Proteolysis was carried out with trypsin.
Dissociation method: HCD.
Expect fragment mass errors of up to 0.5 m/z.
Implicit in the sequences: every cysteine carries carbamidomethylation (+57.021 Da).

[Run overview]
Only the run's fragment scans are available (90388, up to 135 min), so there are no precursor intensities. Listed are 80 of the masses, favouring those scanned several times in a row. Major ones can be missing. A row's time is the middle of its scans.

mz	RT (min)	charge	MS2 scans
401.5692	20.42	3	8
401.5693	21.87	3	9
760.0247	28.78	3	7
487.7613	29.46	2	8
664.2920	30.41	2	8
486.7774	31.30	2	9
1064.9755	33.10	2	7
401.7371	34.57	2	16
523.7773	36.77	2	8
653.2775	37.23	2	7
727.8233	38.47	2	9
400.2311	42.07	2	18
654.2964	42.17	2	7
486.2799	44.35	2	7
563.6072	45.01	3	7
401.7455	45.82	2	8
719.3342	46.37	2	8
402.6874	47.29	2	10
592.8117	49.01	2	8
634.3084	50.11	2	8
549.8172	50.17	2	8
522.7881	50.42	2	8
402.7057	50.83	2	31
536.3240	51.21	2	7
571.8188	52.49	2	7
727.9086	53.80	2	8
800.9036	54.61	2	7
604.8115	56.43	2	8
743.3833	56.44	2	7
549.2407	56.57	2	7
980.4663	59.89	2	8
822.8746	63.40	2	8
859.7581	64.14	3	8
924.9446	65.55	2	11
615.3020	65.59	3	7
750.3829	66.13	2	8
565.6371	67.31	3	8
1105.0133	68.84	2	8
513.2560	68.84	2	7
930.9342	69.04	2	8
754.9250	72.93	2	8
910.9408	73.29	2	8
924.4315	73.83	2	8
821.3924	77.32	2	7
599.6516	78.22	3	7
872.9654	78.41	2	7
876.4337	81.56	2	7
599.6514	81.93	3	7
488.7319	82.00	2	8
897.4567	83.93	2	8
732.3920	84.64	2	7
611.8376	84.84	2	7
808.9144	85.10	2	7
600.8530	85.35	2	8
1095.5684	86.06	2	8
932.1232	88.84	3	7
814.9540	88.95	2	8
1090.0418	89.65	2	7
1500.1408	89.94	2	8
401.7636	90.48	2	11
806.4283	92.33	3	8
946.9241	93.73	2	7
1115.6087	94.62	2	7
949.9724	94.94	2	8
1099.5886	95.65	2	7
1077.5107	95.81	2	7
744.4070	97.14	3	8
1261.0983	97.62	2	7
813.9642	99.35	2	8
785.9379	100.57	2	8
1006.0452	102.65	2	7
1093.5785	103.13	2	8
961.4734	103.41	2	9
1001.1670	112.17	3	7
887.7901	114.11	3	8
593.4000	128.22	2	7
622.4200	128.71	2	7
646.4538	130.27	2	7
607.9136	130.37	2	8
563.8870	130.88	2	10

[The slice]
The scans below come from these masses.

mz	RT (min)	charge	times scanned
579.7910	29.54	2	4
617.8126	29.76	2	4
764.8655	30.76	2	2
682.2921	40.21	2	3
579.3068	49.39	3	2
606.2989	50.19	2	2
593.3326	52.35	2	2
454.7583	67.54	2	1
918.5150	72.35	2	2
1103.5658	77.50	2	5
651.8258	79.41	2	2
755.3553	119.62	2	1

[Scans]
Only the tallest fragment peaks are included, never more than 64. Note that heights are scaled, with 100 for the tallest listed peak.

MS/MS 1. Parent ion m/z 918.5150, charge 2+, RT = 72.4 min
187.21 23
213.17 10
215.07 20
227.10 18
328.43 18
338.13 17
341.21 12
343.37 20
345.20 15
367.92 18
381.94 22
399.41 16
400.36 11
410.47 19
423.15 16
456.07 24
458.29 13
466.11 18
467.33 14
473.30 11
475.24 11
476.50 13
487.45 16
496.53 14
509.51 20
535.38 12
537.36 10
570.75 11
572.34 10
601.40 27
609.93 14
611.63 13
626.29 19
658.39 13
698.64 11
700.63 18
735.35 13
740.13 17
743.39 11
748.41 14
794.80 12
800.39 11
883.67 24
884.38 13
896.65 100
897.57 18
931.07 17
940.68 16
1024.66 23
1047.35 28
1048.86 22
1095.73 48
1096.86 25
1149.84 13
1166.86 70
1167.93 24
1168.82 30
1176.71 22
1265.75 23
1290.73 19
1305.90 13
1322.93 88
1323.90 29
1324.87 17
Matched peaks:
| m/z | ion |
|---|---|
| 343.37 | y3 +APR |
| 601.40 | y5 +EE |
| 700.63 | y6 +V |
| 896.65 | y8 +PV |
| 1024.66 | y9 +Q |
| 1095.73 | y10 +A |
| 1166.86 | y11 +A |
| 1265.75 | y12 +V |
| 1322.93 | y13 +G |
| 328.43 | b3 +LLT |
| 940.68 | b10 |
| 496.53 | b5-H2O |
| 897.57 | y8 13C |
| 1096.86 | y10 13C |
| 1167.93 | y11 13C |
| 1323.90 | y13 13C |
Proposed peptides:
#1 LLTSVGVAAQPVVEEAPR [0.99]

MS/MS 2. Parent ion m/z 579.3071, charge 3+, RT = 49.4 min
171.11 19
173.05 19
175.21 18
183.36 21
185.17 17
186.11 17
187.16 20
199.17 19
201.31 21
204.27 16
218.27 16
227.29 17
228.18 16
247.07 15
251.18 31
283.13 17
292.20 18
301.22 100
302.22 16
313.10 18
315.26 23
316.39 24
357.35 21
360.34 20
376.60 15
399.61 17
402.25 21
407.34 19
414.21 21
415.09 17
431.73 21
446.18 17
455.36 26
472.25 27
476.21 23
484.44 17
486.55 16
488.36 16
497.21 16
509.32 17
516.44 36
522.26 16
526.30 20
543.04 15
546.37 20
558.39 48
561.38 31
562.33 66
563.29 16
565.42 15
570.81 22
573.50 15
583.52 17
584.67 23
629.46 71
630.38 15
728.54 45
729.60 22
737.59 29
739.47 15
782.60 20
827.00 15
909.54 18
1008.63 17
Matched peaks:
| m/z | ion |
|---|---|
| 204.27 | y2 +GK |
| 301.22 | y3 +P |
| 402.25 | y4 +T |
| 251.18 | y5^2 +V |
| 558.39 | y6 +G |
| 629.46 | y7 +A |
| 315.26 | y7^2 |
| 728.54 | y8 +V |
| 414.21 | y9^2 +V |
| 476.21 | b4 |
| 909.54 | b8 |
| 455.36 | b8^2 |
| 187.16 | y2-NH3 |
| 573.50 | p-H2O^3 |
| 630.38 | y7 13C |
| 729.60 | y8 13C |
Proposed peptides:
#1 AM[Oxidation]KEFGTQVVAGVTPGK [0.99]

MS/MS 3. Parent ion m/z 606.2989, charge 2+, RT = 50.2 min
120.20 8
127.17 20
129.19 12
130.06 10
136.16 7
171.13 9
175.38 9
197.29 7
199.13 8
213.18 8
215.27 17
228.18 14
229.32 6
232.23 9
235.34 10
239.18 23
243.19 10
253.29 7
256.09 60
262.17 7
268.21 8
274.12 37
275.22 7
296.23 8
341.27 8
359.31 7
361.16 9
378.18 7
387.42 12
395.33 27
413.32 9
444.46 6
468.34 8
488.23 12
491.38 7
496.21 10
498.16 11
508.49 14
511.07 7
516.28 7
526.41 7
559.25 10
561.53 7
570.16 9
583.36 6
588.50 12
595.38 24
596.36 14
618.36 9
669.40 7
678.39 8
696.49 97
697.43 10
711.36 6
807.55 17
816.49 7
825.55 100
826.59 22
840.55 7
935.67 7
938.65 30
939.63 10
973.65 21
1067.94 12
Matched peaks:
| m/z | ion |
|---|---|
| 175.38 | y1 +R |
| 232.23 | y2 +G |
| 395.33 | y3 +Y |
| 508.49 | y4 +I |
| 595.38 | y5 +S |
| 696.49 | y6 +T |
| 825.55 | y7 +E |
| 413.32 | y7^2 |
| 938.65 | y8 +I |
| 274.12 | b3 +GSE |
| 387.42 | b4 +I |
| 516.28 | b5 +E |
| 215.27 | y2-NH3 |
| 378.18 | y3-NH3 |
| 491.38 | y4-NH3 |
| 678.39 | y6-H2O |
| 807.55 | y7-H2O |
| 127.17 | b2-H2O |
| 256.09 | b3-H2O |
| 359.31 | a4 |
| 136.16 | imm. Y |
| 697.43 | y6 13C |
| 826.59 | y7 13C |
| 939.63 | y8 13C |
Proposed peptides:
#1 GSEIETSIYGR [0.99]

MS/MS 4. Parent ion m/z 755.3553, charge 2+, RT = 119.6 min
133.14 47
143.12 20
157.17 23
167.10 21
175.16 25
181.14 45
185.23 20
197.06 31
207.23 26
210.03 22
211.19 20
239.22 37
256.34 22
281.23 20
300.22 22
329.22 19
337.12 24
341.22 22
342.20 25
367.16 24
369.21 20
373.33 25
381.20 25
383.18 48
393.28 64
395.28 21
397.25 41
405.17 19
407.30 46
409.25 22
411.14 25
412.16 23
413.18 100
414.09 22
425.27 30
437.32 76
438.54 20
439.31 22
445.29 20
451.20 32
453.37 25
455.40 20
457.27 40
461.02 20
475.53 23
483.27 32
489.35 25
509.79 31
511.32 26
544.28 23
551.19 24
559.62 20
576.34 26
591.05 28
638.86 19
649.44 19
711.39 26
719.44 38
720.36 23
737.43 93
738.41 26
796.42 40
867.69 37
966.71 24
Matched peaks:
| m/z | ion |
|---|---|
| 407.30 | y3 +FIK |
| 649.44 | y5 +QN |
| 796.42 | y6 +F |
| 867.69 | y7 +A |
| 966.71 | y8 +V |
| 342.20 | b3 +[Gln->pyro-Glu]-QDD |
| 413.18 | b4 +A |
| 544.28 | b5 +M |
| 210.03 | b2-NH3 |
| 395.28 | b4-H2O |
| 414.09 | b4 13C |
Proposed peptides:
#1 [Gln->pyro-Glu]-QDDAMVAFQNFIK [0.99]

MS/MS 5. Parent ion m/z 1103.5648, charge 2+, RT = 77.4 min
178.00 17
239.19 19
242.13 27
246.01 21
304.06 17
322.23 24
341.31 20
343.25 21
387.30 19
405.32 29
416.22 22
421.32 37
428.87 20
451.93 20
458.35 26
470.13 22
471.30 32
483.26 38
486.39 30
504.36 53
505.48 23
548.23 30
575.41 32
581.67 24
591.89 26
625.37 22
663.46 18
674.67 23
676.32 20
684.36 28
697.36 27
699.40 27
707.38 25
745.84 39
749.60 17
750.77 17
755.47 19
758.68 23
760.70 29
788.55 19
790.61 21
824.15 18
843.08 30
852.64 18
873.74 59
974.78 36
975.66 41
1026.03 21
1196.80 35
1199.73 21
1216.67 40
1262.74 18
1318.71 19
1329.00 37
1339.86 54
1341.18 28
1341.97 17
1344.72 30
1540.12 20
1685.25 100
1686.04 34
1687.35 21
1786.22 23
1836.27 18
Matched peaks:
| m/z | ion |
|---|---|
| 760.70 | y7 |
| 873.74 | y8 +L |
| 974.78 | y9 +T |
| 1216.67 | y11 +EL |
| 1344.72 | y12 +Q |
| 1685.25 | y16 |
| 843.08 | y16^2 |
| 1786.22 | y17 +T |
| 322.23 | b3 +YGT |
| 421.32 | b4 +V |
| 341.31 | y3-H2O |
| 504.36 | b5-H2O |
| 505.48 | b5-H2O 13C |
Proposed peptides:
#1 YGTVTPAGDQELTLTNEGIVK [0.99]

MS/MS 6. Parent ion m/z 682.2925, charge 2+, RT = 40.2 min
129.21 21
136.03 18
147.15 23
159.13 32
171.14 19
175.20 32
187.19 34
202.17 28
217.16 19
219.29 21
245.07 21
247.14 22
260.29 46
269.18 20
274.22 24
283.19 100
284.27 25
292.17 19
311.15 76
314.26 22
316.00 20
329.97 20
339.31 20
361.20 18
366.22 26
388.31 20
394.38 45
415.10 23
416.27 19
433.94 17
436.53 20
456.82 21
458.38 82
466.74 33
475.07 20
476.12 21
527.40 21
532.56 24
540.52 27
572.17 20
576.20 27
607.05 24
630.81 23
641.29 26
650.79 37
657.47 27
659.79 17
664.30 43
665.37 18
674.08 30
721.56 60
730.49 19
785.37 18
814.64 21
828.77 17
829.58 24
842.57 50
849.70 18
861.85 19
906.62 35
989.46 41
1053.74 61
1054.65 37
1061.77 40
Matched peaks:
| m/z | ion |
|---|---|
| 175.20 | y1 +R |
| 274.22 | y2 +V |
| 664.30 | y6 |
| 721.56 | y7 +G |
| 849.70 | y8 +Q |
| 906.62 | y9 +G |
| 1053.74 | y10 +F |
| 527.40 | y10^2 |
| 311.15 | b2 +M[Oxidation]Y |
| 458.38 | b3 +F |
| 814.64 | b8 |
| 283.19 | a2 |
| 136.03 | imm. Y |
| 665.37 | y6 13C |
| 1054.65 | y10 13C |
Proposed peptides:
#1 M[Oxidation]YFGQGGGM[Oxidation]EVR [0.99]

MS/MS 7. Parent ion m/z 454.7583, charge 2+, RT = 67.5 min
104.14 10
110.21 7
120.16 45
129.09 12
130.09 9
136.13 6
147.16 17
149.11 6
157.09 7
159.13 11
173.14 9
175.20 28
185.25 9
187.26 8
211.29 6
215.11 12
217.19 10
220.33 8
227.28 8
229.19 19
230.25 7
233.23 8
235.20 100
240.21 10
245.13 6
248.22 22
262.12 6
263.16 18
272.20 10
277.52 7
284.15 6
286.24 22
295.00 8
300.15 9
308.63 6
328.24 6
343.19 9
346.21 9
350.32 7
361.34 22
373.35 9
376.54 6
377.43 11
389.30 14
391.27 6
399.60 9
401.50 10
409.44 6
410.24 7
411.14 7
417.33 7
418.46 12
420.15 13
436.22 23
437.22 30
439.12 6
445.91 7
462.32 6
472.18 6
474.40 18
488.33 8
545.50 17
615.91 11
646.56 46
Matched peaks:
| m/z | ion |
|---|---|
| 147.16 | y1 +K |
| 248.22 | y2 +T |
| 361.34 | y3 +I |
| 474.40 | y4 +I |
| 545.50 | y5 +A |
| 646.56 | y6 +T |
| 263.16 | b2 +DF |
| 245.13 | b2-H2O |
| 346.21 | b3-H2O |
| 417.33 | b4-H2O |
| 235.20 | a2 |
| 445.91 | p-H2O^2 |
| 120.16 | imm. F |
Proposed peptides:
#1 DFTAIITK [0.99]

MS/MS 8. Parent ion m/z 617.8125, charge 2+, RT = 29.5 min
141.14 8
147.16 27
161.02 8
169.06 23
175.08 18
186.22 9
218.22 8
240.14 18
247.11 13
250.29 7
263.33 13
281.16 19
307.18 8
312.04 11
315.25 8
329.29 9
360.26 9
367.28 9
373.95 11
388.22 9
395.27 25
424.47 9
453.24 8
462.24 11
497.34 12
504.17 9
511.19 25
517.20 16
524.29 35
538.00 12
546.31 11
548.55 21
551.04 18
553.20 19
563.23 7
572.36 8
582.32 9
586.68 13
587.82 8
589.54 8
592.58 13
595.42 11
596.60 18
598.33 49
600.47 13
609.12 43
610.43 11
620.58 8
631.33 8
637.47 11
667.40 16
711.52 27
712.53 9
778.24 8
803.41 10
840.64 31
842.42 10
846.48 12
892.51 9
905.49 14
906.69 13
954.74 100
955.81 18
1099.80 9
Matched peaks:
| m/z | ion |
|---|---|
| 175.08 | y1 +R |
| 511.19 | y5 |
| 598.33 | y6 +S |
| 711.52 | y7 +I |
| 840.64 | y8 +E |
| 954.74 | y9 +N |
| 546.31 | y10^2 +H |
| 281.16 | b2 +[Acetyl]-TH |
| 395.27 | b3 +N |
| 524.29 | b4 +E |
| 637.47 | b5 +I |
| 892.51 | b8 +SPA |
| 620.58 | b5-NH3 |
| 803.41 | b7-H2O |
| 367.28 | a3 |
| 609.12 | p-H2O^2 |
| 712.53 | y7 13C |
| 955.81 | y9 13C |
Proposed peptides:
#1 [Acetyl]-THNEISPAPAR [0.99]

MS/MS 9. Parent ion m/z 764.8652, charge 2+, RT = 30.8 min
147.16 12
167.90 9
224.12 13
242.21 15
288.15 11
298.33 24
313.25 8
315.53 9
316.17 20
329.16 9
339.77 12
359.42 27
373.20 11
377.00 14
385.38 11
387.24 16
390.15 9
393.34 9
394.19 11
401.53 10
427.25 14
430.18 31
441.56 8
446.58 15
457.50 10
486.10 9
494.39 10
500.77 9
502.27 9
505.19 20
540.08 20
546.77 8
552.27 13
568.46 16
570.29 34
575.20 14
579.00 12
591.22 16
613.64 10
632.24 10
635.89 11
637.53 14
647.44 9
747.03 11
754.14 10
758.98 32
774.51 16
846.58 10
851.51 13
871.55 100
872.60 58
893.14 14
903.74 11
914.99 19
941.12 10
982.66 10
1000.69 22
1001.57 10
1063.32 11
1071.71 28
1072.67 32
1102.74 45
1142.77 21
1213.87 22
Matched peaks:
| m/z | ion |
|---|---|
| 373.20 | y3 +TRP |
| 774.51 | y7 |
| 871.55 | y8 +P |
| 1000.69 | y9 +E |
| 1071.71 | y10 +A |
| 1142.77 | y11 +A |
| 1213.87 | y12 +A |
| 316.17 | b3 +VTD |
| 387.24 | b4 +A |
| 298.33 | b3-H2O |
| 851.51 | b9-H2O |
| 359.42 | a4 |
| 872.60 | y8 13C |
| 1001.57 | y9 13C |
Proposed peptides:
#1 VTDAAAEPNEGTTRP [0.99]

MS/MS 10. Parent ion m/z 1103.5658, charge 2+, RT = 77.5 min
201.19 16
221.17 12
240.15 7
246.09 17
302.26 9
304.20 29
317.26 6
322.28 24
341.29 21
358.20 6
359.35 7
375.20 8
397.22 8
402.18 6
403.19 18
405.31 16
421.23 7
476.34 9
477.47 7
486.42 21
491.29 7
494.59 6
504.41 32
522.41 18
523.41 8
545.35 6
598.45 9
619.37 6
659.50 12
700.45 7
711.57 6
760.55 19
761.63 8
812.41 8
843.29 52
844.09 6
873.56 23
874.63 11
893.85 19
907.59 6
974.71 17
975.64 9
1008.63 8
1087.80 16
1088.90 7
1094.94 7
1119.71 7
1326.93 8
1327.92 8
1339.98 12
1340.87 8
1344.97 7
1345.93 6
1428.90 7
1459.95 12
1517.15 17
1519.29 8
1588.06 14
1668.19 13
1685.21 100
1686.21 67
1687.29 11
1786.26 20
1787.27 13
The same precursor as scan 5 and at about the same time. Shared peaks include scan 5's b4, y7, y8, y9, y12, y16, y16^2 and y17.
Matched peaks:
| m/z | ion |
|---|---|
| 246.09 | y2 +VK |
| 359.35 | y3 +I |
| 545.35 | y5 +EG |
| 659.50 | y6 +N |
| 760.55 | y7 +T |
| 873.56 | y8 +L |
| 974.71 | y9 +T |
| 1087.80 | y10 +L |
| 1344.97 | y12 +QE |
| 1459.95 | y13 +D |
| 1517.15 | y14 +G |
| 1588.06 | y15 +A |
| 1685.21 | y16 +P |
| 843.29 | y16^2 |
| 1786.26 | y17 +T |
| 893.85 | y17^2 |
| 221.17 | b2 +YG |
| 322.28 | b3 +T |
| 421.23 | b4 +V |
| 522.41 | b5 +T |
| 619.37 | b6 +P |
| 1119.71 | b11 |
| 341.29 | y3-H2O |
| 1326.93 | y12-H2O |
| 1327.92 | y12-NH3 |
| 304.20 | b3-H2O |
| 403.19 | b4-H2O |
| 504.41 | b5-H2O |
| 1428.90 | b14-H2O |
| 494.59 | a5 |
| 1094.94 | p-H2O^2 |
| 523.41 | b5 13C |
| 761.63 | y7 13C |
| 874.63 | y8 13C |
| 975.64 | y9 13C |
| 1088.90 | y10 13C |
| 1345.93 | y12 13C |
| 1686.21 | y16 13C |
| 1787.27 | y17 13C |
Proposed peptides:
#1 YGTVTPAGDQELTLTNEGIVK [0.99]

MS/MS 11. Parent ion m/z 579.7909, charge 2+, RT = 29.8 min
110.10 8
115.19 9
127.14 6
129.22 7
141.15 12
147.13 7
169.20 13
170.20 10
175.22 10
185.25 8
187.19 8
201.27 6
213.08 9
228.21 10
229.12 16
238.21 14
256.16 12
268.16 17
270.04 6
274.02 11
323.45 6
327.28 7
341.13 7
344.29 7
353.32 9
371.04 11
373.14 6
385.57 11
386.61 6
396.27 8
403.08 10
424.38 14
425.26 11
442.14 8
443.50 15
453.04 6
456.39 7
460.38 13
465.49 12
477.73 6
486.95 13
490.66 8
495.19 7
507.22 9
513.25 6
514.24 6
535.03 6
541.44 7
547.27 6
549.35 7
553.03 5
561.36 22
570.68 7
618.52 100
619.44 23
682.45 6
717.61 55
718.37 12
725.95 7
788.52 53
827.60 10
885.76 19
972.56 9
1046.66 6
Matched peaks:
| m/z | ion |
|---|---|
| 175.22 | y1 +R |
| 403.08 | y3 +VE |
| 460.38 | y4 +G |
| 561.36 | y5 +T |
| 618.52 | y6 +G |
| 717.61 | y7 +V |
| 788.52 | y8 +A |
| 885.76 | y9 +P |
| 443.50 | y9^2 |
| 972.56 | y10 +S |
| 486.95 | y10^2 |
| 187.19 | b2 +AD |
| 274.02 | b3 +S |
| 371.04 | b4 +P |
| 442.14 | b5 +A |
| 541.44 | b6 +V |
| 169.20 | b2-H2O |
| 256.16 | b3-H2O |
| 353.32 | b4-H2O |
| 424.38 | b5-H2O |
| 619.44 | y6 13C |
Proposed peptides:
#1 ADSPAVGTGVER [0.99]

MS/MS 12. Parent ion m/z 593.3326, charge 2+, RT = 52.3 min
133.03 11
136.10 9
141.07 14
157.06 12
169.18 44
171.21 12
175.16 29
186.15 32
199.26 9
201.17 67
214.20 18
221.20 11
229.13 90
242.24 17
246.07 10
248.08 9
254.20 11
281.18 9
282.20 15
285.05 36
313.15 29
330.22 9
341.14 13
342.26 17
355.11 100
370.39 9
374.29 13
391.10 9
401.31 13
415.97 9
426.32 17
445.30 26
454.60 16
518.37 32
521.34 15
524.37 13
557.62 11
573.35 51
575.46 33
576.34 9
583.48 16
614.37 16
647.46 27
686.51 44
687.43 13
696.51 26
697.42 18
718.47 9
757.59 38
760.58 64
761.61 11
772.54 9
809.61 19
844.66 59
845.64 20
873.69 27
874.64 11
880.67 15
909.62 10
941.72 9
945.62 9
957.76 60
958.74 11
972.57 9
Matched peaks:
| m/z | ion |
|---|---|
| 175.16 | y1 +R |
| 246.07 | y2 +A |
| 374.29 | y3 +Q |
| 445.30 | y4 +A |
| 573.35 | y5 +Q |
| 686.51 | y6 +L |
| 757.59 | y7 +A |
| 844.66 | y8 +S |
| 957.76 | y9 +L |
| 229.13 | b2 +VE |
| 342.26 | b3 +L |
| 201.17 | a2 |
| 401.31 | a4 |
| 687.43 | y6 13C |
| 845.64 | y8 13C |
| 958.74 | y9 13C |
Proposed peptides:
#1 VELSALQAQAR [0.99]

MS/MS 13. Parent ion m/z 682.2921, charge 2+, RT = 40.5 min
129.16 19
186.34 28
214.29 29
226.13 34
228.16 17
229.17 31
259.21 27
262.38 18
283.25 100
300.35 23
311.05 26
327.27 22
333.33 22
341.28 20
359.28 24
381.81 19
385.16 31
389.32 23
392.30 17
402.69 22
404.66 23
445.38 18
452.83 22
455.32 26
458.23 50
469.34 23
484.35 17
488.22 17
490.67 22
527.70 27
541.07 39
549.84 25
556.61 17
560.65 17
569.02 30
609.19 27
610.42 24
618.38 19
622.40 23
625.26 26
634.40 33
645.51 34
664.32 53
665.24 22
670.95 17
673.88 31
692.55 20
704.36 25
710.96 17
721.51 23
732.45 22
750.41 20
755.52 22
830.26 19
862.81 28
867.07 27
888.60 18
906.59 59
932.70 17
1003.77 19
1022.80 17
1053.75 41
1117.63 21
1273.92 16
The same precursor as scan 6 and at about the same time. Shared peaks include that scan's b2, b3, y6, y7, y9 and y10.
Matched peaks:
| m/z | ion |
|---|---|
| 664.32 | y6 |
| 721.51 | y7 +G |
| 906.59 | y9 +GQ |
| 1053.75 | y10 +F |
| 311.05 | b2 +M[Oxidation]Y |
| 458.23 | b3 +F |
| 704.36 | y7-NH3 |
| 625.26 | b5-H2O |
| 283.25 | a2 |
| 665.24 | y6 13C |
Proposed peptides:
#1 M[Oxidation]YFGQGGGM[Oxidation]EVR [0.98]

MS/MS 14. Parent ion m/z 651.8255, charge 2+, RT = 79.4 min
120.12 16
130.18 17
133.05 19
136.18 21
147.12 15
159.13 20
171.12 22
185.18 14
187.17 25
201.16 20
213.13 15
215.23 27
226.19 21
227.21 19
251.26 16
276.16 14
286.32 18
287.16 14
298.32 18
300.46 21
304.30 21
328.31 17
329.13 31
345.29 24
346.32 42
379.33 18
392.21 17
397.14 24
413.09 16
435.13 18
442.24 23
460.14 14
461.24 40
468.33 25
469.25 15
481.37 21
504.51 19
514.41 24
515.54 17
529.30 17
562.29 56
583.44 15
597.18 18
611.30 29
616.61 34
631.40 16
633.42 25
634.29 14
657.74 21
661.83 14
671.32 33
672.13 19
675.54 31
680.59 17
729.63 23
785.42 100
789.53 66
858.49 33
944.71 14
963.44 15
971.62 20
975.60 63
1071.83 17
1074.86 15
Matched peaks:
| m/z | ion |
|---|---|
| 346.32 | y3 +GNR |
| 461.24 | y4 +N[Deamidated] |
| 562.29 | y5 +T |
| 675.54 | y6 +I |
| 789.53 | y7 +N |
| 975.60 | y8 +W |
| 215.23 | b2 +VD |
| 328.31 | b3 +I |
| 514.41 | b4 +W |
| 187.17 | a2 |
| 159.13 | imm. W |
Proposed peptides:
#1 VDIWNITN[Deamidated]GNR [0.98]

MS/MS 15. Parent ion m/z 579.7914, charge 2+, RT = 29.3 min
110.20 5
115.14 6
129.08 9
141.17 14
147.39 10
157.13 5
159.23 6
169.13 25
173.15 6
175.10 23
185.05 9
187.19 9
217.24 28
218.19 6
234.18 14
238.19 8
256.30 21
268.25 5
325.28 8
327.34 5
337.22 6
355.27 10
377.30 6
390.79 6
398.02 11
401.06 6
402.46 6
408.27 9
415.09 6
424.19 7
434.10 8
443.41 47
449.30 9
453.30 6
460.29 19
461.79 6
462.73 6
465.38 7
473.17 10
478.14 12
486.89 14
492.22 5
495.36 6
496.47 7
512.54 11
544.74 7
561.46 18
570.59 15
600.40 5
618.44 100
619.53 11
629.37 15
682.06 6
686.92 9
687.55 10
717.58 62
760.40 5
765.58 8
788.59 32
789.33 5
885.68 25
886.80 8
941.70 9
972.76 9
Same precursor as scan 11. Recurring here: scan 11's y4, y5, y6, y7, y8, y9, y10 and y10^2.
Matched peaks:
| m/z | ion |
|---|---|
| 460.29 | y4 |
| 561.46 | y5 +T |
| 618.44 | y6 +G |
| 717.58 | y7 +V |
| 788.59 | y8 +A |
| 885.68 | y9 +P |
| 972.76 | y10 +S |
| 486.89 | y10^2 |
| 187.19 | b2 +AD |
| 600.40 | y6-H2O |
| 169.13 | b2-H2O |
| 256.30 | b3-H2O |
| 159.23 | a2 |
| 443.41 | y9^2 or y4-NH3 |
| 619.53 | y6 13C |
| 886.80 | y9 13C |
Proposed peptides:
#1 ADSPAVGTGVER [0.99]

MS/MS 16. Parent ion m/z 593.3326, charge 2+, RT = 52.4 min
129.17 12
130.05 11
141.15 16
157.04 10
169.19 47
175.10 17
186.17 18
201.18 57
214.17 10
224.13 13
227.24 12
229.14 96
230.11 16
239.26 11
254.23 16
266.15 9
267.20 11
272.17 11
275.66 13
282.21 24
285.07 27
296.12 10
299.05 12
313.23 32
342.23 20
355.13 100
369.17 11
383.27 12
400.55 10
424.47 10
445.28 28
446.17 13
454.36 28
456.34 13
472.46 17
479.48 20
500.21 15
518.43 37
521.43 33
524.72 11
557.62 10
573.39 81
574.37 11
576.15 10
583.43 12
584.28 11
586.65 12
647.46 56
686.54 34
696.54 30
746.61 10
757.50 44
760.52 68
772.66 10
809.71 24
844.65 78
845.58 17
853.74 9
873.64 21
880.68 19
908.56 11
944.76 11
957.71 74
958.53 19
Same precursor as scan 12 and at about the same time. Recurring here: that scan's b3, y1, y4, y5, y6, y7, y8 and y9.
Matched peaks:
| m/z | ion |
|---|---|
| 175.10 | y1 +R |
| 445.28 | y4 +AQA |
| 573.39 | y5 +Q |
| 686.54 | y6 +L |
| 757.50 | y7 +A |
| 844.65 | y8 +S |
| 957.71 | y9 +L |
| 479.48 | y9^2 |
| 229.14 | b2 +VE |
| 342.23 | b3 +L |
| 201.18 | a2 |
| 574.37 | y5 13C |
| 845.58 | y8 13C |
| 958.53 | y9 13C |
Proposed peptides:
#1 VELSALQAQAR [0.99]

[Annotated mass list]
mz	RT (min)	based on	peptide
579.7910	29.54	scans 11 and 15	ADSPAVGTGVER
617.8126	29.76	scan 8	[Acetyl]-THNEISPAPAR
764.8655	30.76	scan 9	VTDAAAEPNEGTTRP
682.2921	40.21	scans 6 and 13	M[Oxidation]YFGQGGGM[Oxidation]EVR
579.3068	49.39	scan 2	AM[Oxidation]KEFGTQVVAGVTPGK
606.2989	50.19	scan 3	GSEIETSIYGR
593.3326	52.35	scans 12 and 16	VELSALQAQAR
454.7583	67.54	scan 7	DFTAIITK
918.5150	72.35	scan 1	LLTSVGVAAQPVVEEAPR
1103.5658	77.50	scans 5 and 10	YGTVTPAGDQELTLTNEGIVK
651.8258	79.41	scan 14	VDIWNITN[Deamidated]GNR
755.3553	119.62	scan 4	[Gln->pyro-Glu]-QDDAMVAFQNFIK